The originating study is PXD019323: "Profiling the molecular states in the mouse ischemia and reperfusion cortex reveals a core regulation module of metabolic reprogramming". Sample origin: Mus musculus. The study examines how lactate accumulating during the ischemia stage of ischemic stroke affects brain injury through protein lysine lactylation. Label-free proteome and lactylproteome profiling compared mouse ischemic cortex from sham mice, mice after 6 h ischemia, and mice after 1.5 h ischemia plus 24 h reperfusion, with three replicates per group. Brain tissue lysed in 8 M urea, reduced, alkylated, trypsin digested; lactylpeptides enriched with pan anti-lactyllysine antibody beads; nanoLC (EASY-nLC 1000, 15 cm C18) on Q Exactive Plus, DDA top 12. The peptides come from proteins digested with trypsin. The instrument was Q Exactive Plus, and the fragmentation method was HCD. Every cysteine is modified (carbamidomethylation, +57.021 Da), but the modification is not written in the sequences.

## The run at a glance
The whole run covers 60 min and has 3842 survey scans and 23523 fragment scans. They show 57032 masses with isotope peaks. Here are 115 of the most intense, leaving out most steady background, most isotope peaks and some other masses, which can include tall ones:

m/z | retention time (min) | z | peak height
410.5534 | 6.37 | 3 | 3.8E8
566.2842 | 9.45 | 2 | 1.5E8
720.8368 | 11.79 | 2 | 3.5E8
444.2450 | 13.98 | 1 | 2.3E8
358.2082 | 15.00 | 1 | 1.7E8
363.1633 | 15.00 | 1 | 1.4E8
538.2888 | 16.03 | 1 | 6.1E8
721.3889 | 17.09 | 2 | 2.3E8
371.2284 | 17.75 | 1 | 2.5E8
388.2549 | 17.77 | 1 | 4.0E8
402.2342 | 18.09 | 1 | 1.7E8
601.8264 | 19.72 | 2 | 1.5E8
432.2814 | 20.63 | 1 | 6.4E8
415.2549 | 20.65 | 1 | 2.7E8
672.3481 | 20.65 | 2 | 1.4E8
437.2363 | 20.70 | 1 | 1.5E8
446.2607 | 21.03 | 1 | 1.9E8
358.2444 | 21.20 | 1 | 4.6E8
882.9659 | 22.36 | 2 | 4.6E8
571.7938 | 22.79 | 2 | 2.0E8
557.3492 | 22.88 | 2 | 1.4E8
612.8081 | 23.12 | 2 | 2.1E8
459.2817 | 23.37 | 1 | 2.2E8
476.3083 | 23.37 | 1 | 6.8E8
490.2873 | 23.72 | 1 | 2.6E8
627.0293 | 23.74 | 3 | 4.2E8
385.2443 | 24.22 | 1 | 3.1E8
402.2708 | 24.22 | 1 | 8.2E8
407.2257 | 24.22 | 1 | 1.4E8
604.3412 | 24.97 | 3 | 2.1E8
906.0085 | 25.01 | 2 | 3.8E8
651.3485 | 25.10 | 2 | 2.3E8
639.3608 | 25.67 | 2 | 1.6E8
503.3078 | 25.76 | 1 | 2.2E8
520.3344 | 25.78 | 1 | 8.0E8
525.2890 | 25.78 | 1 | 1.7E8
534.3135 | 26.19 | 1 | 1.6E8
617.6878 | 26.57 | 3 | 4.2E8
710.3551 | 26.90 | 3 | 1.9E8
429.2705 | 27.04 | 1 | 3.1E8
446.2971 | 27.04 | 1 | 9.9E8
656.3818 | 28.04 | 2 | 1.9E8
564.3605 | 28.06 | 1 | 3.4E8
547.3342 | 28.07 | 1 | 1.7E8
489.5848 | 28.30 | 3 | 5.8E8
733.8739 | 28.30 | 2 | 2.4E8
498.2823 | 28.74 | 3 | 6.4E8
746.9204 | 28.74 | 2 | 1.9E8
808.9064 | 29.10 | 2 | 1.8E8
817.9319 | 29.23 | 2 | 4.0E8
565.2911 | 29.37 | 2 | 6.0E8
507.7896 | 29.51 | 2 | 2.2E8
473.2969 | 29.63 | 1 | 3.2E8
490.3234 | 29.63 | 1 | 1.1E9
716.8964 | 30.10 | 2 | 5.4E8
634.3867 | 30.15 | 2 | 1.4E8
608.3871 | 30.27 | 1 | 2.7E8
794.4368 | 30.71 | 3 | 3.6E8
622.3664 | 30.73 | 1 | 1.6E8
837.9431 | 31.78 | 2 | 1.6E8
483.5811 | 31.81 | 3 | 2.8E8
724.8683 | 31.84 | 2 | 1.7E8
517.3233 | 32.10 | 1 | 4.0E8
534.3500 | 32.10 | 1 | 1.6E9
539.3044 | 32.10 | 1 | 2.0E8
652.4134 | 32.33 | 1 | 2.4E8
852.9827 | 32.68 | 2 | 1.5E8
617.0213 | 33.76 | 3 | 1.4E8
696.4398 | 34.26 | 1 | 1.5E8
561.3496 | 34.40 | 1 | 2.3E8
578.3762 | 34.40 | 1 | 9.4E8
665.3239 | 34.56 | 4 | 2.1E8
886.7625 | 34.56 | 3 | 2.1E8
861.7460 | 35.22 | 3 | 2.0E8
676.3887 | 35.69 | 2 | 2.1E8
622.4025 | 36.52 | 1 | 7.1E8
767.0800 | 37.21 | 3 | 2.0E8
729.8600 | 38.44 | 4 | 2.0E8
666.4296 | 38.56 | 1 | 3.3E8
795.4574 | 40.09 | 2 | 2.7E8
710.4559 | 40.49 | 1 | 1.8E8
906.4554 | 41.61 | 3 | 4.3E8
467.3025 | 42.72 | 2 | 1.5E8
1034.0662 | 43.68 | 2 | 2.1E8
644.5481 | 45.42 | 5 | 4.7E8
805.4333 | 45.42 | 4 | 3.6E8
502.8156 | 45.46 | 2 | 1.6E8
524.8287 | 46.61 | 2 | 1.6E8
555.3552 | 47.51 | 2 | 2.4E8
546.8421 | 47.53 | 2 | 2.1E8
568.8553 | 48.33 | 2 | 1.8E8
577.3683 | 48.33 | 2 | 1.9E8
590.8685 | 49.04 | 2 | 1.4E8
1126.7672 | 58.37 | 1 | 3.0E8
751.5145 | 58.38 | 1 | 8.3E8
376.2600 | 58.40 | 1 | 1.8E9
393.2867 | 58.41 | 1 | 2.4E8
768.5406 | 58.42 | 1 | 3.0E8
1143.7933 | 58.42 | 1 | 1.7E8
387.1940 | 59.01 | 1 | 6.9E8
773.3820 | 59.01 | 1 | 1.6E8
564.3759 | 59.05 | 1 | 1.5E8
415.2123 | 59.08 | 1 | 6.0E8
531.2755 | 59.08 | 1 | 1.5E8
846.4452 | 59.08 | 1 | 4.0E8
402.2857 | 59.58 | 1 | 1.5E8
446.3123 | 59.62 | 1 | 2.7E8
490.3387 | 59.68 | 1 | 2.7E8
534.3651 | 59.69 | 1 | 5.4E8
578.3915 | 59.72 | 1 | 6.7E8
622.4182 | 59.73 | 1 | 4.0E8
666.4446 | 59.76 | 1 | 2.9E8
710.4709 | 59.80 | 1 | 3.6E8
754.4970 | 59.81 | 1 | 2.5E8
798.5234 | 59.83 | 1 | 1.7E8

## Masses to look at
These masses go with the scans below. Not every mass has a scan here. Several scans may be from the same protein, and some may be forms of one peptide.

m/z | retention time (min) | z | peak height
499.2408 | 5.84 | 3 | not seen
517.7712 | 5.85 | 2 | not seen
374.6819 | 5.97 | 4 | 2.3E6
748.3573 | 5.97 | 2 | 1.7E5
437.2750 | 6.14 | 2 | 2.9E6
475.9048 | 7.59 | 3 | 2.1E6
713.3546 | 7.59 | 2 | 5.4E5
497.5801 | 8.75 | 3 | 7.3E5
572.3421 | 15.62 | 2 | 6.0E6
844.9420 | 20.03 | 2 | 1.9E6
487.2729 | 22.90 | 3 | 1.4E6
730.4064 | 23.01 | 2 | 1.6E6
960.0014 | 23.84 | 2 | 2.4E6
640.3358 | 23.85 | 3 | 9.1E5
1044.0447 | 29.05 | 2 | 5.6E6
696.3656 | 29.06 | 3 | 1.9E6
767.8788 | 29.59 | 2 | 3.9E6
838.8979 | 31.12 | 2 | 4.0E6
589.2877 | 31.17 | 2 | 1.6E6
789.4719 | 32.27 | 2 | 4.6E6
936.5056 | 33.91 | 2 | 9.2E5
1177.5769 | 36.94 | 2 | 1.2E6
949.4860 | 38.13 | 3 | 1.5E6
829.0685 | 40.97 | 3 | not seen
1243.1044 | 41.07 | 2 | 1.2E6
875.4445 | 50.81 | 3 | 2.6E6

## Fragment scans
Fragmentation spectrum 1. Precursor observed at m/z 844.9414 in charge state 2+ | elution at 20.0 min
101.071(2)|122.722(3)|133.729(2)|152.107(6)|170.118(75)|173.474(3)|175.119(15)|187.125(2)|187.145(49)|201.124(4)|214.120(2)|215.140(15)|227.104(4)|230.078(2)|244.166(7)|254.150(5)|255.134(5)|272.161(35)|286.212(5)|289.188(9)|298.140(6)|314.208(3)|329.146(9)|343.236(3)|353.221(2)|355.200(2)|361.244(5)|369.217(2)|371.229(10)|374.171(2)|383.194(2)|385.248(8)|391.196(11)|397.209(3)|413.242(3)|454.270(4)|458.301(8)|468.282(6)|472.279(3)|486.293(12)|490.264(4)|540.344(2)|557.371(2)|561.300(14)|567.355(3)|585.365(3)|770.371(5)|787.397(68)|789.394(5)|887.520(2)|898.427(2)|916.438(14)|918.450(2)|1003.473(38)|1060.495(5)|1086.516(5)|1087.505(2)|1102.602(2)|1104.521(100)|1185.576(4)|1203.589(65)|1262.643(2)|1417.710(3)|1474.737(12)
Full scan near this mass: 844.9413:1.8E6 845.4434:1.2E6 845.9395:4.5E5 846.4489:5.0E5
Putative peptide: TLGK[hydroxyisobutyryl]VTSEPEAVSER (fairly high)
From: Microtubule-associated protein 2 (Map2, P20357)
Peak assignments:
- 175.119: y1
- 391.196: y3
- 490.264: y4
- 561.300: y5
- 787.397: y7
- 916.438: y8
- 1003.473: y9
- 1104.521: y10
- 1203.589: y11
- 1417.710: y12
- 1474.737: y13
- 215.140: b2
- 272.161: b3
- 486.293: b4
- 585.365: b5
- 374.171: y3-NH3
- 770.371: y7-NH3
- 898.427: y8-H2O
- 1086.516: y10-H2O
- 1185.576: y11-H2O
- 254.150: b3-H2O
- 468.282: b4-H2O
- 567.355: b5-H2O
- 187.145: a2
- 244.166: a3
- 458.301: a4
- 557.371: a5
- 201.124: internal VT
- 227.104: internal EP
- 286.212: internal K[hydroxyisobutyryl]V-CO
- 298.140: internal PEA
- 314.208: internal K[hydroxyisobutyryl]V
- 371.229: internal GK[hydroxyisobutyryl]V
- 385.248: internal LGK[hydroxyisobutyryl]
- 397.209: internal PEAV
- 472.279: internal GK[hydroxyisobutyryl]VT

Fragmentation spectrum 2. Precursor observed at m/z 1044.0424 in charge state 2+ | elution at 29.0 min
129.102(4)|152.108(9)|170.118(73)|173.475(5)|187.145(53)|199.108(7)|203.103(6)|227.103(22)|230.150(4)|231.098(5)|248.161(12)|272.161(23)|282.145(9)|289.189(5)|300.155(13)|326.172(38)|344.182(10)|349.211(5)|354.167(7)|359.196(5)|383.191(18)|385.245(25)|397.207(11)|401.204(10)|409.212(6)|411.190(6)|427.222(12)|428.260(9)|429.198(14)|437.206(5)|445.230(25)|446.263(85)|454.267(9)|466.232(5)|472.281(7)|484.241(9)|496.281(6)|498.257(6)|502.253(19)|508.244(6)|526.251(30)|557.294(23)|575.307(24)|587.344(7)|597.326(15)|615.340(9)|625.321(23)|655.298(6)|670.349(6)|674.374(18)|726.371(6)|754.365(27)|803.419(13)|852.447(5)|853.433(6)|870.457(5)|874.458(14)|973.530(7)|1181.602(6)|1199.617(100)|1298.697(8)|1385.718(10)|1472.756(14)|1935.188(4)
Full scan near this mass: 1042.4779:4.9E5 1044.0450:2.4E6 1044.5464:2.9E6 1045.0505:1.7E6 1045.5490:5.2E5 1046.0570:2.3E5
Putative peptide: TEK[hydroxyisobutyryl]GLSSVPEVAEVEPTTK (fairly high)
From: Microtubule-associated protein 2 (Map2, P20357)
Peak assignments:
- 248.161: y2
- 349.211: y3
- 446.263: y4
- 575.307: y5
- 674.374: y6
- 803.419: y7
- 874.458: y8
- 973.530: y9
- 1199.617: y11
- 1298.697: y12
- 1385.718: y13
- 1472.756: y14
- 231.098: b2
- 445.230: b3
- 502.253: b4
- 615.340: b5
- 129.102: y1-H2O
- 230.150: y2-H2O
- 428.260: y4-H2O
- 557.294: y5-H2O
- 1181.602: y11-H2O
- 427.222: b3-H2O
- 484.241: b4-H2O
- 597.326: b5-H2O
- 870.457: b8-H2O
- 203.103: a2
- 587.344: a5
- 199.108: internal PT
- 227.103: internal PE
- 272.161: internal K[hydroxyisobutyryl]G
- 282.145: internal EVA-H2O
- 300.155: internal EVA
- 326.172: internal VPE
- 344.182: internal EK[hydroxyisobutyryl]
- 385.245: internal K[hydroxyisobutyryl]GL
- 397.207: internal PEVA
- 401.204: internal EK[hydroxyisobutyryl]G
- 429.198: internal EVAE
- 472.281: internal K[hydroxyisobutyryl]GLS
- 526.251: internal PEVAE
- 625.321: internal PEVAEV

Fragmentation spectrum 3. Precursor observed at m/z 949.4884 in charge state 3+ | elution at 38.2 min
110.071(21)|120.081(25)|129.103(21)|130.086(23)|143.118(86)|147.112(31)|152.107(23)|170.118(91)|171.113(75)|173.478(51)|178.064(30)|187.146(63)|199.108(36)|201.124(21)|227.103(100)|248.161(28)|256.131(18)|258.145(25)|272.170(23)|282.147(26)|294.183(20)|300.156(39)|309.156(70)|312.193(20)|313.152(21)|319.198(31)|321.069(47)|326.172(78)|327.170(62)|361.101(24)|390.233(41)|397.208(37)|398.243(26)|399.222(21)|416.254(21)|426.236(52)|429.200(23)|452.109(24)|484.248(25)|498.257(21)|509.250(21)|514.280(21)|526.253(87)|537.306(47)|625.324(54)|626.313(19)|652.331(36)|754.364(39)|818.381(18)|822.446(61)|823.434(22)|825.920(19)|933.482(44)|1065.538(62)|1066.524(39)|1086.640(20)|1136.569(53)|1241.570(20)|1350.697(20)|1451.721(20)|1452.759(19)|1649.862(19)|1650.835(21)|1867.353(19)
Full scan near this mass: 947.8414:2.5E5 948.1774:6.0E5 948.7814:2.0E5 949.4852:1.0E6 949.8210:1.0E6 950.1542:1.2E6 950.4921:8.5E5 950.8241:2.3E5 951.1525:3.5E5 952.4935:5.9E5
Putative peptide: GLSSVPEVAEVEPTTK[hydroxyisobutyryl]ADQGLDFAATK (fairly high)
From: Microtubule-associated protein 2 (Map2, P20357)
Peak assignments:
- 147.112: y1
- 248.161: y2
- 319.198: y3
- 390.233: y4
- 537.306: y5
- 652.331: y6
- 822.446: y8
- 1065.538: y10
- 1136.569: y11
- 1350.697: y12
- 1451.721: y13
- 1649.862: y15
- 171.113: b2
- 258.145: b3
- 129.103: y1-H2O
- 130.086: y1-NH3
- 933.482: y9-NH3
- 327.170: b4-H2O
- 426.236: b5-H2O
- 143.118: a2
- 282.147: internal EVA-H2O
- 300.156: internal EVA
- 326.172: internal VPE
- 397.208: internal PEVA
- 399.222: internal VAEV
- 429.200: internal EVAE
- 526.253: internal PEVAE
- 625.324: internal PEVAEV
- 120.081: imm. F

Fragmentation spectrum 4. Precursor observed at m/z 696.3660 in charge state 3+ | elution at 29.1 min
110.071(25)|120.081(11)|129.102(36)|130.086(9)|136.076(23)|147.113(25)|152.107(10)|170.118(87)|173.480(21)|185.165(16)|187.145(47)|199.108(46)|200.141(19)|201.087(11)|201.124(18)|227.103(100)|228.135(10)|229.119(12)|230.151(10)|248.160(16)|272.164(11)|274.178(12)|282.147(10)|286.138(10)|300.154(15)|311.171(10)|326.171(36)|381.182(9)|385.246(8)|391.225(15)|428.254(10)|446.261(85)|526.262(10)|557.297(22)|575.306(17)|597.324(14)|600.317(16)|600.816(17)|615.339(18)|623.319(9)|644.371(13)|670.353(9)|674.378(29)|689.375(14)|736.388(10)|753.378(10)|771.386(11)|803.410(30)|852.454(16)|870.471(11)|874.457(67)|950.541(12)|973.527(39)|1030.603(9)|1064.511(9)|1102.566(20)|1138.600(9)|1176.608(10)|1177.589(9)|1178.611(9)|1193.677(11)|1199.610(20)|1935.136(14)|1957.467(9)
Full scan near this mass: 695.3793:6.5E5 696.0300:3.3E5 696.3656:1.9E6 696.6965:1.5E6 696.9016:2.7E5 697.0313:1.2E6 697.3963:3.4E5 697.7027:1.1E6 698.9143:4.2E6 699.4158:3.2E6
Same neutral mass as scan 2, at another charge and at about the same time. Shared peaks include scan 2's y2, y4, y5, y6, y7, y8, y9 and y11.
Putative peptide: TEK[hydroxyisobutyryl]GLSSVPEVAEVEPTTK (fairly high)
From: Microtubule-associated protein 2 (Map2, P20357)
Peak assignments:
- 147.113: y1
- 248.160: y2
- 446.261: y4
- 575.306: y5
- 674.378: y6
- 803.410: y7
- 874.457: y8
- 973.527: y9
- 1102.566: y10
- 1199.610: y11
- 600.317: y11^2
- 615.339: b5
- 129.102: y1-H2O
- 130.086: y1-NH3
- 230.151: y2-H2O
- 428.254: y4-H2O
- 557.297: y5-H2O
- 597.324: b5-H2O
- 771.386: b7-H2O
- 870.471: b8-H2O
- 282.147: internal EVA-H2O
- 300.154: internal EVA
- 326.171: internal VPE
- 385.246: internal K[hydroxyisobutyryl]GL
- 600.816: y11^2 iso1

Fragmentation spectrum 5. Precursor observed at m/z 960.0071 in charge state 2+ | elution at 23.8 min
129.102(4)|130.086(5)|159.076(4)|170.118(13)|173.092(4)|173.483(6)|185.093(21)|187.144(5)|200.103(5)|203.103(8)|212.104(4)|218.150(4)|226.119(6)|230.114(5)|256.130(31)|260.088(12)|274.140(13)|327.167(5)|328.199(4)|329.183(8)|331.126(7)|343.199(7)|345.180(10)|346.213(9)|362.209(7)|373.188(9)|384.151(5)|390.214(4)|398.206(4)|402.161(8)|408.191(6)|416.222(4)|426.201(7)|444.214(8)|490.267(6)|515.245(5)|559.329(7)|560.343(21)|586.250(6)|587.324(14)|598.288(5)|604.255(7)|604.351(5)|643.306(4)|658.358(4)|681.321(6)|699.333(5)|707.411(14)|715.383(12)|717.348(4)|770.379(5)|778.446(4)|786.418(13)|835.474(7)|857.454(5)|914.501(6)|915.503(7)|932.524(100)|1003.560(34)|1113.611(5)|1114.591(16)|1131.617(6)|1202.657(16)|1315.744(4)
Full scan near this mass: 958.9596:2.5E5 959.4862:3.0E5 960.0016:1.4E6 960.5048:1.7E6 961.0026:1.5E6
Putative peptide: TTAASGDLAQAPGAFK[hydroxyisobutyryl]QAK (fairly high)
From: Microtubule-associated protein 2 (Map2, P20357)
Peak assignments:
- 218.150: y2
- 346.213: y3
- 560.343: y4
- 707.411: y5
- 778.446: y6
- 835.474: y7
- 932.524: y8
- 1003.560: y9
- 1131.617: y10
- 1202.657: y11
- 1315.744: y12
- 203.103: b2
- 274.140: b3
- 345.180: b4
- 604.255: b7
- 717.348: b8
- 129.102: y1-H2O
- 130.086: y1-NH3
- 328.199: y3-H2O
- 329.183: y3-NH3
- 915.503: y8-NH3
- 1114.591: y10-NH3
- 185.093: b2-H2O
- 256.130: b3-H2O
- 327.167: b4-H2O
- 586.250: b7-H2O
- 699.333: b8-H2O
- 770.379: b9-H2O
- 159.076: internal AS
- 173.092: internal TA
- 200.103: internal AQ
- 212.104: internal AAS-H2O
- 226.119: internal APG
- 230.114: internal AAS
- 260.088: internal SGD
- 331.126: internal ASGD
- 343.199: internal K[hydroxyisobutyryl]Q
- 362.209: internal FK[hydroxyisobutyryl]
- 373.188: internal PGAF
- 490.267: internal FK[hydroxyisobutyryl]Q
- 587.324: internal PGAFK[hydroxyisobutyryl]
- 715.383: internal PGAFK[hydroxyisobutyryl]Q

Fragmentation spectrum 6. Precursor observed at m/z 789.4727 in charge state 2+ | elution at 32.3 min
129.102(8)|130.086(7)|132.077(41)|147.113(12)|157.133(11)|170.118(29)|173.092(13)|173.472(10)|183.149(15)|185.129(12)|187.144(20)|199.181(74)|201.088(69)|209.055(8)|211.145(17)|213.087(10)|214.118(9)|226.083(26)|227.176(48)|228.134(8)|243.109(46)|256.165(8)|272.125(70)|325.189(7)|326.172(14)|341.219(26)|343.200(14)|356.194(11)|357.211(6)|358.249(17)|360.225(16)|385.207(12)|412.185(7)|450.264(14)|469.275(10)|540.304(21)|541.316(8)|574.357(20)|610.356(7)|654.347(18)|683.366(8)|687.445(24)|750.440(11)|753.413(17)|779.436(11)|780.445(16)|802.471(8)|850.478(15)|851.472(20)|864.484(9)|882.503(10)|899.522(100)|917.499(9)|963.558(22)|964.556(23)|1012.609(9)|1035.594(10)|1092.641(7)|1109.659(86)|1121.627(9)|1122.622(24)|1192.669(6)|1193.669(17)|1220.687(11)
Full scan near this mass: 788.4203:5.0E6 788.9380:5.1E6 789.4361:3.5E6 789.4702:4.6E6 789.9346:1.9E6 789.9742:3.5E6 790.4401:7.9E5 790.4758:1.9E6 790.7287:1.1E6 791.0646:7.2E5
Putative peptide: LINQPLPDLK[hydroxyisobutyryl]NVK (fairly high)
From: Microtubule-associated protein 2 (Map2, P20357)
Peak assignments:
- 147.113: y1
- 360.225: y3
- 574.357: y4
- 687.445: y5
- 802.471: y6
- 899.522: y7
- 450.264: y7^2
- 1012.609: y8
- 1109.659: y9
- 227.176: b2
- 341.219: b3
- 469.275: b4
- 129.102: y1-H2O
- 130.086: y1-NH3
- 343.200: y3-NH3
- 882.503: y7-NH3
- 1092.641: y9-NH3
- 1220.687: y10-NH3
- 610.356: y10-H2O^2
- 199.181: a2
- 326.172: internal LPD
- 356.194: internal INQ
- 540.304: internal PDLK[hydroxyisobutyryl]
- 654.347: internal PDLK[hydroxyisobutyryl]N
- 750.440: internal PLPDLK[hydroxyisobutyryl]
- 753.413: internal PDLK[hydroxyisobutyryl]NV

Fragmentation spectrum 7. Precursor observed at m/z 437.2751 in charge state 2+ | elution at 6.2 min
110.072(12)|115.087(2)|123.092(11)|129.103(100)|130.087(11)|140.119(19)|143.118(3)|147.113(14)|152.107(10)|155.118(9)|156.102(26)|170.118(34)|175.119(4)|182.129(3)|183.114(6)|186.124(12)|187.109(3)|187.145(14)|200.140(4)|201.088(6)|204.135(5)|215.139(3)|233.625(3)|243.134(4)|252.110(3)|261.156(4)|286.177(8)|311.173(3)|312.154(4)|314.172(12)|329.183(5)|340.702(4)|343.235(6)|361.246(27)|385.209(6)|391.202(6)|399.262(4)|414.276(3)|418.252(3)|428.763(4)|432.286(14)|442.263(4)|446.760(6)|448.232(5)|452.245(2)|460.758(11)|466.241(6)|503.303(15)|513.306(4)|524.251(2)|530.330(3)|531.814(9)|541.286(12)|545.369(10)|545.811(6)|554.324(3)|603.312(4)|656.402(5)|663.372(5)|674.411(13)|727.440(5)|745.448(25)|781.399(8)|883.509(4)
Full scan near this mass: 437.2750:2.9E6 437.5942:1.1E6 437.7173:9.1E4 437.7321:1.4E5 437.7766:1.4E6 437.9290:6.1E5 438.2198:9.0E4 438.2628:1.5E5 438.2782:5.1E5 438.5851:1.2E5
Putative peptide: KAELAK[hydroxyisobutyryl]K (fairly high)
From: Microtubule-associated protein 2 (Map2, P20357)
Peak assignments:
- 147.113: y1
- 361.246: y2
- 432.286: y3
- 545.369: y4
- 674.411: y5
- 745.448: y6
- 200.140: b2
- 329.183: b3
- 442.263: b4
- 513.306: b5
- 727.440: b6
- 129.103: y1-H2O
- 130.087: y1-NH3
- 343.235: y2-H2O
- 414.276: y3-H2O
- 656.402: y5-H2O
- 182.129: b2-H2O
- 183.114: b2-NH3
- 311.173: b3-H2O
- 312.154: b3-NH3
- 428.763: precursor-NH3^2
- 314.172: internal AEL
- 385.209: internal AELA
- 399.262: internal LAK[hydroxyisobutyryl]

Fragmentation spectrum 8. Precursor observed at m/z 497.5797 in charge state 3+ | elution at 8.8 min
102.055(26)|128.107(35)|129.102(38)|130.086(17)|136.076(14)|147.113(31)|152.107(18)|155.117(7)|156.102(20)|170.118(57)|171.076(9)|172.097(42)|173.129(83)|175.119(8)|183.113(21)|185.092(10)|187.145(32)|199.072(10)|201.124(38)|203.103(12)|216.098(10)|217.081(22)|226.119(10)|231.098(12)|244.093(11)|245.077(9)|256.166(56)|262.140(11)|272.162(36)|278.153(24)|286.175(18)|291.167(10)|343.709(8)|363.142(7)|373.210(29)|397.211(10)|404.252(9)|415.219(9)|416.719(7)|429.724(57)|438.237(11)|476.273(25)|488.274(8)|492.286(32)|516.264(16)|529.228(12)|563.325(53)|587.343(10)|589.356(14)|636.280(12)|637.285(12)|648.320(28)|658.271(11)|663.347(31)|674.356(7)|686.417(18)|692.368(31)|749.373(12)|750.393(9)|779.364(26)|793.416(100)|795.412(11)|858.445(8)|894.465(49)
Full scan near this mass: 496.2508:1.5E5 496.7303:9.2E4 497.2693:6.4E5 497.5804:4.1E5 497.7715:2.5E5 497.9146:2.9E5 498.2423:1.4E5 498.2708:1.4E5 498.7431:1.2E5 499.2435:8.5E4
Putative peptide: ESSKDEEPLK[hydroxyisobutyryl]DK (fairly high)
From: Microtubule-associated protein 2 (Map2, P20357)
Peak assignments:
- 147.113: y1
- 262.140: y2
- 476.273: y3
- 589.356: y4
- 343.709: y5^2
- 217.081: b2
- 129.102: y1-H2O
- 130.086: y1-NH3
- 286.175: y4-H2O^2
- 199.072: b2-H2O
- 529.228: b5-H2O
- 658.271: b6-H2O
- 102.055: a1

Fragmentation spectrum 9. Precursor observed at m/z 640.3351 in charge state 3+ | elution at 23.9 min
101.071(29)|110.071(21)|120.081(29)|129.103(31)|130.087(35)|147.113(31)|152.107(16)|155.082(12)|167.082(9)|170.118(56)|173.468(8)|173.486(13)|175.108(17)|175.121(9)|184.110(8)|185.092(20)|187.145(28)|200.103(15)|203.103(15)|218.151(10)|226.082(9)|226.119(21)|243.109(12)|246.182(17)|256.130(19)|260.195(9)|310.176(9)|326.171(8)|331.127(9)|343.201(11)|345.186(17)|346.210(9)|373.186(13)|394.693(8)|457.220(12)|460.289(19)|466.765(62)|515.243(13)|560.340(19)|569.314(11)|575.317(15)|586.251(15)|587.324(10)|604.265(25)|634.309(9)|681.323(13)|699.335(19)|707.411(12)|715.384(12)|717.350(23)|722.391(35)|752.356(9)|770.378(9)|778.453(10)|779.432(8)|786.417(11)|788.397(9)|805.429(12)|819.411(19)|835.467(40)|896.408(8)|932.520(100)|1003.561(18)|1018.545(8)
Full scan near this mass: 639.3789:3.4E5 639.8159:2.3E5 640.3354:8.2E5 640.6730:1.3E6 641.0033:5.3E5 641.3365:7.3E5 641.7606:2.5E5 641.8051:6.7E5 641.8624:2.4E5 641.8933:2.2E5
The same neutral mass as scan 5, in a different charge state and at about the same time. Recurring here: scan 5's y2, y3, y4, y5, y6, y7, y8 and y9.
Putative peptide: TTAASGDLAQAPGAFK[hydroxyisobutyryl]QAK (fairly high)
From: Microtubule-associated protein 2 (Map2, P20357)
Peak assignments:
- 147.113: y1
- 218.151: y2
- 346.210: y3
- 560.340: y4
- 707.411: y5
- 778.453: y6
- 835.467: y7
- 932.520: y8
- 466.765: y8^2
- 1003.561: y9
- 203.103: b2
- 604.265: b7
- 717.350: b8
- 129.103: y1-H2O
- 130.087: y1-NH3
- 185.092: b2-H2O
- 256.130: b3-H2O
- 586.251: b7-H2O
- 699.335: b8-H2O
- 770.378: b9-H2O
- 175.108: a2
- 155.082: internal PG
- 200.103: internal AQ
- 226.119: internal APG
- 331.127: internal ASGD
- 343.201: internal K[hydroxyisobutyryl]Q
- 373.186: internal PGAF
- 587.324: internal PGAFK[hydroxyisobutyryl]
- 715.384: internal PGAFK[hydroxyisobutyryl]Q
- 101.071: imm. Q
- 120.081: imm. F

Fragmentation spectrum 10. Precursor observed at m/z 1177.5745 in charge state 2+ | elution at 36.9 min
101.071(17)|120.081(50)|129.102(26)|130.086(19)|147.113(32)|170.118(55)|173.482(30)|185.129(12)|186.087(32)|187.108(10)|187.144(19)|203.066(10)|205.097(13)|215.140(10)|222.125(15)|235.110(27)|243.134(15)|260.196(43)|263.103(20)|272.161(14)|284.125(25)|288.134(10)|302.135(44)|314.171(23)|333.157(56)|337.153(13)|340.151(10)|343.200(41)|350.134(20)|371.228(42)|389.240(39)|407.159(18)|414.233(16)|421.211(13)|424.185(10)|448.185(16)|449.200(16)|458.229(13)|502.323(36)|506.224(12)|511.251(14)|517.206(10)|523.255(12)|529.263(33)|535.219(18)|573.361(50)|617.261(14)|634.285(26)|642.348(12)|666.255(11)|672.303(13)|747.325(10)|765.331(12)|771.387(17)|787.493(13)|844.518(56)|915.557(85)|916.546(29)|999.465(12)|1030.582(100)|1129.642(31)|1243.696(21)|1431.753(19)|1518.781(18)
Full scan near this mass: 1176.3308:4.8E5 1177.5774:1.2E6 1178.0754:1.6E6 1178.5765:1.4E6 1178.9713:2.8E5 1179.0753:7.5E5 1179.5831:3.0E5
Putative peptide: VSDFGQMASGMNVDAGK[hydroxyisobutyryl]AIELK (fairly high)
From: Microtubule-associated protein 2 (Map2, P20357)
Peak assignments:
- 147.113: y1
- 260.196: y2
- 389.240: y3
- 502.323: y4
- 573.361: y5
- 787.493: y6
- 844.518: y7
- 915.557: y8
- 1030.582: y9
- 1129.642: y10
- 1243.696: y11
- 1431.753: y13
- 1518.781: y14
- 187.108: b2
- 302.135: b3
- 449.200: b4
- 506.224: b5
- 634.285: b6
- 765.331: b7
- 129.102: y1-H2O
- 130.086: y1-NH3
- 371.228: y3-H2O
- 284.125: b3-H2O
- 617.261: b6-NH3
- 747.325: b7-H2O
- 421.211: a4
- 185.129: internal AI
- 186.087: internal GQ
- 203.066: internal SD
- 205.097: internal FG
- 215.140: internal IE-CO
- 235.110: internal DF-CO
- 243.134: internal IE
- 263.103: internal DF
- 272.161: internal GK[hydroxyisobutyryl]
- 314.171: internal AIE
- 333.157: internal FGQ
- 343.200: internal AGK[hydroxyisobutyryl]
- 350.134: internal SDF
- 407.159: internal SDFG
- 414.233: internal AGK[hydroxyisobutyryl]A
- 448.185: internal DFGQ
- 458.229: internal DAGK[hydroxyisobutyryl]
- 101.071: imm. Q
- 120.081: imm. F

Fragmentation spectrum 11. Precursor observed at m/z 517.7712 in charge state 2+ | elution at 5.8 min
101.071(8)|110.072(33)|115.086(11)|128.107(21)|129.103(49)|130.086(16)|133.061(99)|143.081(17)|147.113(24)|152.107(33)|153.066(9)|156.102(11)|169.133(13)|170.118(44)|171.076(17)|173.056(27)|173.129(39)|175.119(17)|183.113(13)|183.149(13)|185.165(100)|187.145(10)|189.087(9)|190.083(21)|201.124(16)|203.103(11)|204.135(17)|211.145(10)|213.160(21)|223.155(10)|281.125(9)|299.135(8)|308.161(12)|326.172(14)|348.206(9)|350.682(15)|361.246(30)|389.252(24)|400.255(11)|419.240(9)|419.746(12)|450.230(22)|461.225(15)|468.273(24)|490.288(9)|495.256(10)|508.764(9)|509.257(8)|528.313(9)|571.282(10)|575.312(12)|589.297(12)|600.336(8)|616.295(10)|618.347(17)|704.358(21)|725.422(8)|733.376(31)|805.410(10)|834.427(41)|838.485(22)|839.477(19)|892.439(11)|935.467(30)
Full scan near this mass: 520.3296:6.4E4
Putative peptide: VTTDQEK[hydroxyisobutyryl]K (fairly high)
From: Microtubule-associated protein 2 (Map2, P20357)
Peak assignments:
- 147.113: y1
- 361.246: y2
- 490.288: y3
- 618.347: y4
- 733.376: y5
- 834.427: y6
- 935.467: y7
- 201.124: b2
- 129.103: y1-H2O
- 130.086: y1-NH3
- 600.336: y4-H2O
- 183.113: b2-H2O
- 173.129: a2
- 508.764: precursor-H2O^2
- 509.257: precursor-NH3^2
- 101.071: imm. Q

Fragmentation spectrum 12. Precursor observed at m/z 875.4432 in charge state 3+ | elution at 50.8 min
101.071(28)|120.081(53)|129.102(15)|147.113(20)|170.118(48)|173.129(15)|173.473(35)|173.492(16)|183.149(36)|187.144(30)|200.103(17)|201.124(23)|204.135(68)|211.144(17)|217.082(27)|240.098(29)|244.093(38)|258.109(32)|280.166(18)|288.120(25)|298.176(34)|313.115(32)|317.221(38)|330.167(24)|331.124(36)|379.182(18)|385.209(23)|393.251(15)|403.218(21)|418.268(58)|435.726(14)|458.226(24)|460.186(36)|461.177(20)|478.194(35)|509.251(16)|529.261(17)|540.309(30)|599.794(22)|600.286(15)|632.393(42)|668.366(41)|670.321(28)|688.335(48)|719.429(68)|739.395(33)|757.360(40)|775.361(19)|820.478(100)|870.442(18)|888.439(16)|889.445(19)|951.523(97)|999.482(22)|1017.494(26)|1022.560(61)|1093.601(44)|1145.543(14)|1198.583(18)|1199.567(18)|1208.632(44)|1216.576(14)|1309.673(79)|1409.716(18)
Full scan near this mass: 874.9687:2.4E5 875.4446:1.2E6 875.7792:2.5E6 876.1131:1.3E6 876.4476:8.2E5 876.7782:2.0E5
Putative peptide: QDSFPISLEQAVTDAAMTSK[hydroxyisobutyryl]TLGK (fairly high)
From: Microtubule-associated protein 2 (Map2, P20357)
Peak assignments:
- 147.113: y1
- 204.135: y2
- 317.221: y3
- 418.268: y4
- 632.393: y5
- 719.429: y6
- 820.478: y7
- 951.523: y8
- 1022.560: y9
- 1093.601: y10
- 1208.632: y11
- 1309.673: y12
- 244.093: b2
- 331.124: b3
- 478.194: b4
- 688.335: b6
- 775.361: b7
- 888.439: b8
- 1017.494: b9
- 1145.543: b10
- 1216.576: b11
- 129.102: y1-H2O
- 201.124: y4-NH3^2
- 313.115: b3-H2O
- 460.186: b4-H2O
- 670.321: b6-H2O
- 757.360: b7-H2O
- 870.442: b8-H2O
- 999.482: b9-H2O
- 1198.583: b11-H2O
- 1199.567: b11-NH3
- 101.071: a1
- 183.149: internal PI-CO
- 200.103: internal QA
- 211.144: internal PI
- 217.082: internal TD
- 240.098: internal EQ-H2O
- 258.109: internal EQ
- 280.166: internal PIS-H2O
- 288.120: internal TDA
- 298.176: internal PIS
- 330.167: internal SLE
- 385.209: internal TSK[hydroxyisobutyryl]-H2O
- 403.218: internal TSK[hydroxyisobutyryl]
- 458.226: internal SLEQ
- 668.366: internal PISLEQ
- 120.081: imm. F

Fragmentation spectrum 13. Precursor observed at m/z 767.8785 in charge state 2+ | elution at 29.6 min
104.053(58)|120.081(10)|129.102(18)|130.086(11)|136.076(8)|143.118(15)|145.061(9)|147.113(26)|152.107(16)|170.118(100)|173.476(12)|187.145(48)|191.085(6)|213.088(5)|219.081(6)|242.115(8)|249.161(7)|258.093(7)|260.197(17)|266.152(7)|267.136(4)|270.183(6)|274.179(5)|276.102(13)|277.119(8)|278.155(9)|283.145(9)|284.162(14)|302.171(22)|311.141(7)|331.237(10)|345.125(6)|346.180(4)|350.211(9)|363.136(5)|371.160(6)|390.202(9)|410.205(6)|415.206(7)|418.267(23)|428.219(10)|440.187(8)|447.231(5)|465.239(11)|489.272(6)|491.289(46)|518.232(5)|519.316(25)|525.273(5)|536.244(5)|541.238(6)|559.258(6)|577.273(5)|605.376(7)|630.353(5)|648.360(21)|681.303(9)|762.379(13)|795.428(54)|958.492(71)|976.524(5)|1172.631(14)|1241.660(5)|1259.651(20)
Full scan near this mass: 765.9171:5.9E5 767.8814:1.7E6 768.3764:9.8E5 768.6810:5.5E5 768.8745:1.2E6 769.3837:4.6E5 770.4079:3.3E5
Putative peptide: SGMSK[hydroxyisobutyryl]YFETSALK (fairly high)
From: Microtubule-associated protein 2 (Map2, P20357)
Peak assignments:
- 147.113: y1
- 260.197: y2
- 331.237: y3
- 418.267: y4
- 519.316: y5
- 648.360: y6
- 795.428: y7
- 958.492: y8
- 1172.631: y9
- 1259.651: y10
- 145.061: b2
- 276.102: b3
- 363.136: b4
- 577.273: b5
- 559.258: b9^2
- 129.102: y1-H2O
- 130.086: y1-NH3
- 630.353: y6-H2O
- 1241.660: y10-H2O
- 258.093: b3-H2O
- 345.125: b4-H2O
- 191.085: internal MS-CO
- 219.081: internal MS
- 274.179: internal SK[hydroxyisobutyryl]-CO
- 277.119: internal FE
- 283.145: internal YF-CO
- 284.162: internal SK[hydroxyisobutyryl]-H2O
- 302.171: internal SK[hydroxyisobutyryl]
- 311.141: internal YF
- 465.239: internal SK[hydroxyisobutyryl]Y
- 525.273: internal K[hydroxyisobutyryl]YF
- 104.053: imm. M
- 120.081: imm. F
- 136.076: imm. Y

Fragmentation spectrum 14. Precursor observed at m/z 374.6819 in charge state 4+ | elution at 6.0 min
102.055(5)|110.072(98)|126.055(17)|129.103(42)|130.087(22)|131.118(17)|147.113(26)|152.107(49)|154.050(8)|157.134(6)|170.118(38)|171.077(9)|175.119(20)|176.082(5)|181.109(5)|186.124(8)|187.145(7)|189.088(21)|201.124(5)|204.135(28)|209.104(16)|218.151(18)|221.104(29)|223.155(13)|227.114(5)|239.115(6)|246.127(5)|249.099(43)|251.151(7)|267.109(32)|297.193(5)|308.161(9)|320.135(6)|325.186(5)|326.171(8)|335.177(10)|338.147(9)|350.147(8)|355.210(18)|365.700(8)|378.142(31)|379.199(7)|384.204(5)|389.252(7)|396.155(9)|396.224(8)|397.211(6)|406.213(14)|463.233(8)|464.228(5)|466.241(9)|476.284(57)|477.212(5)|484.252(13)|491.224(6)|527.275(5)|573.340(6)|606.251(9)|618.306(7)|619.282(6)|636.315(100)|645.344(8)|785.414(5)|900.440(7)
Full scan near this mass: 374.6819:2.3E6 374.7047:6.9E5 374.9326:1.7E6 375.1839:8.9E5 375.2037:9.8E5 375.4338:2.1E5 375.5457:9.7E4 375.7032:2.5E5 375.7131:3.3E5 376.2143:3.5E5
Putative peptide: SEEHIDSK[hydroxyisobutyryl]EHAK (fairly high)
From: Microtubule-associated protein 2 (Map2, P20357)
Peak assignments:
- 147.113: y1
- 218.151: y2
- 355.210: y3
- 484.252: y4
- 785.414: y6
- 900.440: y7
- 384.204: y9^3
- 129.103: y1-H2O
- 130.087: y1-NH3
- 201.124: y2-NH3
- 466.241: y4-H2O
- 189.088: a2
- 320.135: internal EHA-H2O
- 338.147: internal EHA
- 378.142: internal EEH-H2O
- 396.155: internal EEH
- 102.055: imm. E
- 110.072: imm. H

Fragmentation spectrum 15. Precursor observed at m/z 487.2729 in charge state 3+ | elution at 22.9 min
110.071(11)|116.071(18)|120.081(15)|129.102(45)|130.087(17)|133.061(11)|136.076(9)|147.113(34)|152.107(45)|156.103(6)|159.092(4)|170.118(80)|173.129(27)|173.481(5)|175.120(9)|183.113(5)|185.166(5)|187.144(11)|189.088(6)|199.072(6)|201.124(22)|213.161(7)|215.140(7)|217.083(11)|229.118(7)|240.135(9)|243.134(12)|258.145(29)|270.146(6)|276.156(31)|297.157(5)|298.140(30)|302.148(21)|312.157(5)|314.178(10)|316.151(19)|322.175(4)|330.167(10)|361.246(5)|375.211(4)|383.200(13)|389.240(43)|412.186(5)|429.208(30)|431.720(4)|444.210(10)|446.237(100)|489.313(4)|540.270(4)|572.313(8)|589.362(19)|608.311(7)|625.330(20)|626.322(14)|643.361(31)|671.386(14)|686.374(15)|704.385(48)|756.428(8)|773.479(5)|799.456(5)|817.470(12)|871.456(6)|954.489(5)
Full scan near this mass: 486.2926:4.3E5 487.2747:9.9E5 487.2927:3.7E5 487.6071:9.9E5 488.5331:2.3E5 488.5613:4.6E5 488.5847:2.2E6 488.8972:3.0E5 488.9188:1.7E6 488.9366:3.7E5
Putative peptide: KANDK[hydroxyisobutyryl]LDTVLEK (fairly high)
From: Microtubule-associated protein 2 (Map2, P20357)
Peak assignments:
- 147.113: y1
- 276.156: y2
- 389.240: y3
- 589.362: y5
- 704.385: y6
- 817.470: y7
- 429.208: b4
- 322.175: b5^2
- 756.428: b6
- 871.456: b7
- 129.102: y1-H2O
- 130.087: y1-NH3
- 258.145: y2-H2O
- 686.374: y6-H2O
- 799.456: y7-H2O
- 183.113: b2-NH3
- 297.157: b3-NH3
- 412.186: b4-NH3
- 625.330: b5-H2O
- 626.322: b5-NH3
- 954.489: b8-H2O
- 298.140: internal DTV-H2O
- 312.157: internal LDT-H2O
- 316.151: internal DTV
- 330.167: internal LDT
- 444.210: internal NDK[hydroxyisobutyryl]

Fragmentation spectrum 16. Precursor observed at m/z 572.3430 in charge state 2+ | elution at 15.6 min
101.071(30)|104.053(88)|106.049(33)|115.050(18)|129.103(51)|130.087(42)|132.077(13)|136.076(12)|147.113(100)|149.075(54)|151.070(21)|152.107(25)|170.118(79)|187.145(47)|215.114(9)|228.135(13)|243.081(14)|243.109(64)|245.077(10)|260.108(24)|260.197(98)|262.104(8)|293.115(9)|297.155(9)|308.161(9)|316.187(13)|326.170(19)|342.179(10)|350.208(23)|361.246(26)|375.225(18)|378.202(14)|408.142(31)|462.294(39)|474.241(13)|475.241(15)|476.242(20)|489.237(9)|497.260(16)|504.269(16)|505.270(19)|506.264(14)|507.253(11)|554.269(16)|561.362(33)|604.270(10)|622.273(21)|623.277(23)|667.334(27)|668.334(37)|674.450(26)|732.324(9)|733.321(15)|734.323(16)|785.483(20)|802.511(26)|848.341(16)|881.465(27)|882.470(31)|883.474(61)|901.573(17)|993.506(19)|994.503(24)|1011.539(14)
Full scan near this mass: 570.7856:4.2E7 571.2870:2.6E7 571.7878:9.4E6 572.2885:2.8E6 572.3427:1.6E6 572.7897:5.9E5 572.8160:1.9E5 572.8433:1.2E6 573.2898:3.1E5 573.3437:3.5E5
Putative peptide: GGQVQIVTK[hydroxyisobutyryl]K (fairly high)
From: Microtubule-associated protein 2 (Map2, P20357)
Peak assignments:
- 147.113: y1
- 361.246: y2
- 462.294: y3
- 561.362: y4
- 674.450: y5
- 802.511: y6
- 901.573: y7
- 115.050: b2
- 243.109: b3
- 342.179: b4
- 129.103: y1-H2O
- 130.087: y1-NH3
- 785.483: y6-NH3
- 215.114: a3
- 101.071: imm. Q

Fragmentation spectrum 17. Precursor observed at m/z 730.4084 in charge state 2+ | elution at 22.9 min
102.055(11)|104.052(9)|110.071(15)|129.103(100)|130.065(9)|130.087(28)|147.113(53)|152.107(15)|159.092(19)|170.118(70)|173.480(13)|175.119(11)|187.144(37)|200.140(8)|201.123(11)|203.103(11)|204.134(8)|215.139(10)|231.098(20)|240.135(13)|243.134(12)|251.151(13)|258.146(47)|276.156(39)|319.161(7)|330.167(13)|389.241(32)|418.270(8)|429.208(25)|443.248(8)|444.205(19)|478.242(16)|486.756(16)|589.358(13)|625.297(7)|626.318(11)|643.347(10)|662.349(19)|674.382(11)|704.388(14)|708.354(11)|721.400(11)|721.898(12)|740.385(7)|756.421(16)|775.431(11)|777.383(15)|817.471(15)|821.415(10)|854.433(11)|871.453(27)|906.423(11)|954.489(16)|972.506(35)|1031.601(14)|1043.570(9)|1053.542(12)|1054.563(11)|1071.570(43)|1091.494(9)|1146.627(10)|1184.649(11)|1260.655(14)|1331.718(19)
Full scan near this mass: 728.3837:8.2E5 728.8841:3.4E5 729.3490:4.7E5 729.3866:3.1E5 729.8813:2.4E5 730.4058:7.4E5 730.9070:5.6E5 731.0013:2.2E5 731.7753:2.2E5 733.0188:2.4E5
The same neutral mass as scan 15, at another charge and at about the same time. Shared peaks include that scan's b6, b7, y1, y2, y3, y5, y6 and y7.
Putative peptide: KANDK[hydroxyisobutyryl]LDTVLEK (fairly high)
From: Microtubule-associated protein 2 (Map2, P20357)
Peak assignments:
- 147.113: y1
- 276.156: y2
- 389.241: y3
- 589.358: y5
- 704.388: y6
- 817.471: y7
- 1031.601: y8
- 1146.627: y9
- 1260.655: y10
- 1331.718: y11
- 200.140: b2
- 429.208: b4
- 643.347: b5
- 756.421: b6
- 871.453: b7
- 972.506: b8
- 486.756: b8^2
- 1071.570: b9
- 1184.649: b10
- 129.103: y1-H2O
- 130.087: y1-NH3
- 258.146: y2-H2O
- 626.318: b5-NH3
- 854.433: b7-NH3
- 954.489: b8-H2O
- 478.242: b8-NH3^2
- 1043.570: a9
- 721.400: precursor-H2O^2
- 721.898: precursor-NH3^2
- 201.123: internal TV
- 215.139: internal LE-CO
- 243.134: internal LE
- 330.167: internal DK[hydroxyisobutyryl]
- 443.248: internal DK[hydroxyisobutyryl]L
- 102.055: imm. E

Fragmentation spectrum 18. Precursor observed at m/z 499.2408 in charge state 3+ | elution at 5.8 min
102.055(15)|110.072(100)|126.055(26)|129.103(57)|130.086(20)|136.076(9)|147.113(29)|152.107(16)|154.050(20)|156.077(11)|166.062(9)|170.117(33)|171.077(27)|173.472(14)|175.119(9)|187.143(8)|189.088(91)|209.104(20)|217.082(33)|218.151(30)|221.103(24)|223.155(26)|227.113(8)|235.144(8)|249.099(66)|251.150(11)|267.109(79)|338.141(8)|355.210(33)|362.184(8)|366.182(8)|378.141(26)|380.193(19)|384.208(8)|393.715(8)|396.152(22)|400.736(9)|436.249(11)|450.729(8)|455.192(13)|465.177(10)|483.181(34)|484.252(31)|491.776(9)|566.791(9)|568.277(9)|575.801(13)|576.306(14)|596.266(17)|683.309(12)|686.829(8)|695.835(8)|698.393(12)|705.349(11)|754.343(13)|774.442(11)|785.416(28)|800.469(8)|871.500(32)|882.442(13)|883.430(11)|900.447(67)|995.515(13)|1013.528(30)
The same neutral mass as scan 14, at another charge and at about the same time. The peaks in common include that scan's y1, y2, y3, y4, y6 and y7.
Putative peptide: SEEHIDSK[hydroxyisobutyryl]EHAK (fairly high)
From: Microtubule-associated protein 2 (Map2, P20357)
Peak assignments:
- 147.113: y1
- 218.151: y2
- 355.210: y3
- 484.252: y4
- 698.393: y5
- 785.416: y6
- 900.447: y7
- 450.729: y7^2
- 1013.528: y8
- 575.801: y9^2
- 217.082: b2
- 483.181: b4
- 596.266: b5
- 129.103: y1-H2O
- 130.086: y1-NH3
- 384.208: y6-H2O^2
- 882.442: y7-H2O
- 883.430: y7-NH3
- 995.515: y8-H2O
- 566.791: y9-H2O^2
- 695.835: y11-H2O^2
- 465.177: b4-H2O
- 189.088: a2
- 455.192: a4
- 568.277: a5
- 209.104: internal HA
- 223.155: internal HI-CO
- 249.099: internal EH-H2O
- 251.150: internal HI
- 267.109: internal EH
- 362.184: internal EHI-H2O
- 378.141: internal EEH-H2O
- 380.193: internal EHI
- 396.152: internal EEH
- 102.055: imm. E
- 110.072: imm. H
- 576.306: y9^2 iso1

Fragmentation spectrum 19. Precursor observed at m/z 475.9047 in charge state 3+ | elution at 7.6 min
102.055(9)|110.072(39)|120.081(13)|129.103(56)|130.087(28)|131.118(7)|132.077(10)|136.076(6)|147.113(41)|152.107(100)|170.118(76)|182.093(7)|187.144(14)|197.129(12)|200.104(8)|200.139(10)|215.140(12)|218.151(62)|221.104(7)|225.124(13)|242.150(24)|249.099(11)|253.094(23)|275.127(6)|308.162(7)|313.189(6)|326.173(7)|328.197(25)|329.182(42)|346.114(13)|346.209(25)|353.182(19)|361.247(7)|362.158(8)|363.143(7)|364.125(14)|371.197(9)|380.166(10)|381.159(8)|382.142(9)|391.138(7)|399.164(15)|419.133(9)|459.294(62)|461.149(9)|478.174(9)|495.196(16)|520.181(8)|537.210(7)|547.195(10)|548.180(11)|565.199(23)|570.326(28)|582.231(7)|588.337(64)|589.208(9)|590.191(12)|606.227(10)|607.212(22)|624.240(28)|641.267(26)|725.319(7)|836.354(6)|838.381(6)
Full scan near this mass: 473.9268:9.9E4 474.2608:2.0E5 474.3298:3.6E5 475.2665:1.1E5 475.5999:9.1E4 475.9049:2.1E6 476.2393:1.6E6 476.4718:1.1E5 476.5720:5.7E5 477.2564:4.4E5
Putative peptide: NQHDEK[hydroxyisobutyryl]ELQAK (fairly high)
From: Microtubule-associated protein 2 (Map2, P20357)
Peak assignments:
- 147.113: y1
- 218.151: y2
- 346.209: y3
- 459.294: y4
- 588.337: y5
- 380.166: b3
- 495.196: b4
- 624.240: b5
- 129.103: y1-H2O
- 130.087: y1-NH3
- 200.139: y2-H2O
- 328.197: y3-H2O
- 329.182: y3-NH3
- 570.326: y5-H2O
- 362.158: b3-H2O
- 363.143: b3-NH3
- 478.174: b4-NH3
- 606.227: b5-H2O
- 607.212: b5-NH3
- 200.104: internal QA
- 242.150: internal LQ
- 253.094: internal HD
- 313.189: internal LQA
- 353.182: internal ELQ-H2O
- 371.197: internal ELQ
- 102.055: imm. E
- 110.072: imm. H

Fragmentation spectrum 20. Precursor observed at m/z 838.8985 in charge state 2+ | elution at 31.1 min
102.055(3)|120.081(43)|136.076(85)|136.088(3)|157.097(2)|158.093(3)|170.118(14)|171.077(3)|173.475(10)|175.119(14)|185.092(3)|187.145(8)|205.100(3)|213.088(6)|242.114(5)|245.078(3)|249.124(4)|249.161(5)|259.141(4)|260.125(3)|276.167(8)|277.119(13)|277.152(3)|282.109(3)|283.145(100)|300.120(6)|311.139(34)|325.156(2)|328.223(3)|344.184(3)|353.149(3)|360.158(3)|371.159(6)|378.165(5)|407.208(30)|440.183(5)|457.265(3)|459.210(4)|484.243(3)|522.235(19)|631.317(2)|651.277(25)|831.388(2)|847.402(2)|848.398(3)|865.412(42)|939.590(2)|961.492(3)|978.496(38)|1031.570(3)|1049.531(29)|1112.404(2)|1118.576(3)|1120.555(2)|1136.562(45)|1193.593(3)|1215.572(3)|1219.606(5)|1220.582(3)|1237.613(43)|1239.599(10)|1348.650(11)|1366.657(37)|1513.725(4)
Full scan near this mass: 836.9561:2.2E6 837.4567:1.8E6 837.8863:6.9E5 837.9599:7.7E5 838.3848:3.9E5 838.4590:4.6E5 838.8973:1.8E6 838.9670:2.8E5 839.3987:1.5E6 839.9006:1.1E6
Putative peptide: YFETSALK[hydroxyisobutyryl]EDMTR (fairly high)
From: Microtubule-associated protein 2 (Map2, P20357)
Peak assignments:
- 175.119: y1
- 276.167: y2
- 407.208: y3
- 522.235: y4
- 651.277: y5
- 865.412: y6
- 978.496: y7
- 1049.531: y8
- 1136.562: y9
- 1237.613: y10
- 1366.657: y11
- 1513.725: y12
- 311.139: b2
- 440.183: b3
- 158.093: y1-NH3
- 259.141: y2-NH3
- 847.402: y6-H2O
- 1219.606: y10-H2O
- 1220.582: y10-NH3
- 1348.650: y11-H2O
- 283.145: a2
- 242.114: internal TSA-H2O
- 245.078: internal ED
- 249.124: internal FE-CO
- 260.125: internal TSA
- 277.119: internal FE
- 328.223: internal LK[hydroxyisobutyryl]
- 344.184: internal K[hydroxyisobutyryl]E
- 360.158: internal FET-H2O
- 378.165: internal FET
- 457.265: internal LK[hydroxyisobutyryl]E
- 459.210: internal K[hydroxyisobutyryl]ED
- 102.055: imm. E
- 120.081: imm. F
- 136.076: imm. Y

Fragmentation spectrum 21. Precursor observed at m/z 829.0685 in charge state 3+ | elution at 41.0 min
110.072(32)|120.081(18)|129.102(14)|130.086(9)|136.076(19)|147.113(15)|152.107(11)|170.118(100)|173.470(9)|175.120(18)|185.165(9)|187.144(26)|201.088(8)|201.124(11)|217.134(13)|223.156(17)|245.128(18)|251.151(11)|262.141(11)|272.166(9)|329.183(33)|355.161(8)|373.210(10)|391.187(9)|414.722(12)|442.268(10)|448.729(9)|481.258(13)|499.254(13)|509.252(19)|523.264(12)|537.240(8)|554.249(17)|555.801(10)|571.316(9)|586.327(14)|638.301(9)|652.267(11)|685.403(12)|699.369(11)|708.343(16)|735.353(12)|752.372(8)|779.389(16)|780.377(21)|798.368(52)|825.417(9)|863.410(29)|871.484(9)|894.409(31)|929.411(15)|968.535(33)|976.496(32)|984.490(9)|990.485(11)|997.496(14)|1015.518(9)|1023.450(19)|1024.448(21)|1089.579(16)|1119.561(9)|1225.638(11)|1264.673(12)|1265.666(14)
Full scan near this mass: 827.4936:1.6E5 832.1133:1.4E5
Putative peptide: NK[hydroxyisobutyryl]LEGAGSATIAEVEMPFYEDK (fairly high)
From: Microtubule-associated protein 2 (Map2, P20357)
Peak assignments:
- 147.113: y1
- 262.141: y2
- 391.187: y3
- 554.249: y4
- 798.368: y6
- 929.411: y7
- 329.183: b2
- 442.268: b3
- 571.316: b4
- 699.369: b6
- 1015.518: b10
- 129.102: y1-H2O
- 130.086: y1-NH3
- 825.417: b8-H2O
- 448.729: b9-H2O^2
- 997.496: b10-H2O
- 499.254: b10-H2O^2
- 555.801: b11-H2O^2
- 373.210: internal SATI
- 537.240: internal PFYE
- 652.267: internal PFYED
- 120.081: imm. F
- 136.076: imm. Y

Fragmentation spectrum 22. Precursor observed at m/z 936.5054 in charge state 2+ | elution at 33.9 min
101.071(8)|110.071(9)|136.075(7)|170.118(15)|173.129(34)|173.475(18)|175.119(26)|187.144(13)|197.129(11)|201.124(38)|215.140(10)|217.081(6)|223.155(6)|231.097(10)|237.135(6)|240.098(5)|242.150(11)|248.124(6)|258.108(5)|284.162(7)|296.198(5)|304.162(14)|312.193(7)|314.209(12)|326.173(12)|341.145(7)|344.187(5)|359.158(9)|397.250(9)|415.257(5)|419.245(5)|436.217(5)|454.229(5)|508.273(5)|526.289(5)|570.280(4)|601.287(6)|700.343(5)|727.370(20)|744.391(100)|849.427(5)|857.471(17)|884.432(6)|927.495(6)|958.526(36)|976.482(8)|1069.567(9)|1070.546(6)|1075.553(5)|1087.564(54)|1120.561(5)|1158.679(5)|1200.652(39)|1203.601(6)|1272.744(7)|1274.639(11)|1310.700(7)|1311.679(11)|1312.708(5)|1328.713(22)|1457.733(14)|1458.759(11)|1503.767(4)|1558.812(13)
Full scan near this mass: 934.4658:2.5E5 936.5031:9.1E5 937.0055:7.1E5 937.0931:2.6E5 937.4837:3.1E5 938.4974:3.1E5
Putative peptide: SILTEQLETIPK[hydroxyisobutyryl]EER (fairly high)
From: Microtubule-associated protein 2 (Map2, P20357)
Peak assignments:
- 175.119: y1
- 304.162: y2
- 744.391: y5
- 857.471: y6
- 958.526: y7
- 1087.564: y8
- 1200.652: y9
- 1328.713: y10
- 1558.812: y12
- 201.124: b2
- 314.209: b3
- 415.257: b4
- 727.370: y5-NH3
- 1069.567: y8-H2O
- 1070.546: y8-NH3
- 1310.700: y10-H2O
- 1311.679: y10-NH3
- 296.198: b3-H2O
- 397.250: b4-H2O
- 526.289: b5-H2O
- 173.129: a2
- 927.495: precursor-H2O^2
- 187.144: internal LT-CO
- 197.129: internal LT-H2O
- 215.140: internal LT
- 231.097: internal TE
- 240.098: internal EQ-H2O
- 242.150: internal QL
- 258.108: internal EQ
- 312.193: internal PK[hydroxyisobutyryl]
- 341.145: internal TEQ-H2O
- 359.158: internal TEQ
- 570.280: internal PK[hydroxyisobutyryl]EE
- 101.071: imm. Q

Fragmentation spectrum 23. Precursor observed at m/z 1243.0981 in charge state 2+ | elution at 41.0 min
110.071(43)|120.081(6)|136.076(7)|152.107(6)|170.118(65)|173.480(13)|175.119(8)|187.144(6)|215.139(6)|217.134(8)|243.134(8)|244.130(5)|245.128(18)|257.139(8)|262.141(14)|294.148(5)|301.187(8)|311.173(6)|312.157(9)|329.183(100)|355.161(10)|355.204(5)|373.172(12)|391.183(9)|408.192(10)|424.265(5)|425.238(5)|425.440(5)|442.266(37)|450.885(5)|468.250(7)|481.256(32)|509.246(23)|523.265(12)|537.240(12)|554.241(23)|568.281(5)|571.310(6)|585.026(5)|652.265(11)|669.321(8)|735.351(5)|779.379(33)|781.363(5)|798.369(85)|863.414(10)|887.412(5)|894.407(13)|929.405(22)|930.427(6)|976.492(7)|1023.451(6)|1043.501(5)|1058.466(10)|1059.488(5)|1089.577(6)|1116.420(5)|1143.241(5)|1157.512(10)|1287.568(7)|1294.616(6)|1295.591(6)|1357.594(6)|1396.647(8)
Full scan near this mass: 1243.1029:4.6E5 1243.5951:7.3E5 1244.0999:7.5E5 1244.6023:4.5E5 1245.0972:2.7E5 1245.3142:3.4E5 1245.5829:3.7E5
The same neutral mass as scan 21, in a different charge state and at about the same time. The peaks in common include that scan's b2, b3, b4, y2, y3, y4, y6 and y7.
Putative peptide: NK[hydroxyisobutyryl]LEGAGSATIAEVEMPFYEDK (fairly high)
From: Microtubule-associated protein 2 (Map2, P20357)
Peak assignments:
- 262.141: y2
- 391.183: y3
- 554.241: y4
- 798.369: y6
- 929.405: y7
- 1058.466: y8
- 1157.512: y9
- 1357.594: y11
- 329.183: b2
- 442.266: b3
- 571.310: b4
- 244.130: y2-H2O
- 373.172: y3-H2O
- 311.173: b2-H2O
- 312.157: b2-NH3
- 425.238: b3-NH3
- 301.187: a2
- 187.144: internal TI-CO
- 215.139: internal TI
- 217.134: internal PF-CO
- 243.134: internal LE
- 245.128: internal PF
- 408.192: internal PFY
- 652.265: internal PFYED
- 120.081: imm. F
- 136.076: imm. Y

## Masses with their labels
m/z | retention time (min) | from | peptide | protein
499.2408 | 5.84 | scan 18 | SEEHIDSK[hydroxyisobutyryl]EHAK | Map2
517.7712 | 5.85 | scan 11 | VTTDQEK[hydroxyisobutyryl]K | Map2
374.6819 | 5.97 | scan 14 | SEEHIDSK[hydroxyisobutyryl]EHAK | Map2
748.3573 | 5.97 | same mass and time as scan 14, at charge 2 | SEEHIDSK[hydroxyisobutyryl]EHAK | Map2
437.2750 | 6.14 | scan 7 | KAELAK[hydroxyisobutyryl]K | Map2
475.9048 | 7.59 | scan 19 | NQHDEK[hydroxyisobutyryl]ELQAK | Map2
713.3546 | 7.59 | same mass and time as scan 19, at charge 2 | NQHDEK[hydroxyisobutyryl]ELQAK | Map2
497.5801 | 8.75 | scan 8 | ESSKDEEPLK[hydroxyisobutyryl]DK | Map2
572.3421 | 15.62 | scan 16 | GGQVQIVTK[hydroxyisobutyryl]K | Map2
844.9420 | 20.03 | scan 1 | TLGK[hydroxyisobutyryl]VTSEPEAVSER | Map2
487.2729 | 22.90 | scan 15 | KANDK[hydroxyisobutyryl]LDTVLEK | Map2
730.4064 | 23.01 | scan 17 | KANDK[hydroxyisobutyryl]LDTVLEK | Map2
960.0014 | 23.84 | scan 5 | TTAASGDLAQAPGAFK[hydroxyisobutyryl]QAK | Map2
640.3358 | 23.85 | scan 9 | TTAASGDLAQAPGAFK[hydroxyisobutyryl]QAK | Map2
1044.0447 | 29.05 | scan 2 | TEK[hydroxyisobutyryl]GLSSVPEVAEVEPTTK | Map2
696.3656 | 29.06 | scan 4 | TEK[hydroxyisobutyryl]GLSSVPEVAEVEPTTK | Map2
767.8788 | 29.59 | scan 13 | SGMSK[hydroxyisobutyryl]YFETSALK | Map2
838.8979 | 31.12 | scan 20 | YFETSALK[hydroxyisobutyryl]EDMTR | Map2
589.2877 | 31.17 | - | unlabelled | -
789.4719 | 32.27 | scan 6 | LINQPLPDLK[hydroxyisobutyryl]NVK | Map2
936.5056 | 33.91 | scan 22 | SILTEQLETIPK[hydroxyisobutyryl]EER | Map2
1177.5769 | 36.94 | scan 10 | VSDFGQMASGMNVDAGK[hydroxyisobutyryl]AIELK | Map2
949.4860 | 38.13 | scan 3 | GLSSVPEVAEVEPTTK[hydroxyisobutyryl]ADQGLDFAATK | Map2
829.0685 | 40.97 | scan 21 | NK[hydroxyisobutyryl]LEGAGSATIAEVEMPFYEDK | Map2
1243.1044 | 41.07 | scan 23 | NK[hydroxyisobutyryl]LEGAGSATIAEVEMPFYEDK | Map2
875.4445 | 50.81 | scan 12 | QDSFPISLEQAVTDAAMTSK[hydroxyisobutyryl]TLGK | Map2

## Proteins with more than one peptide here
- Scans 1, 2, 3, 4, 5, 6, 7, 8, 9, 10, 11, 12, 13, 14, 15, 16, 17, 18, 19, 20, 21, 22 and 23: 18 peptides of Microtubule-associated protein 2 (Map2, P20357). These scans cover residues 363-374, 412-419, 494-528, 543-582, 611-621, 957-980, 1017-1046, 1056-1077, 1403-1417, 1472-1478, 1511-1529, 1663-1675 and 1690-1699 of its 1828 residues.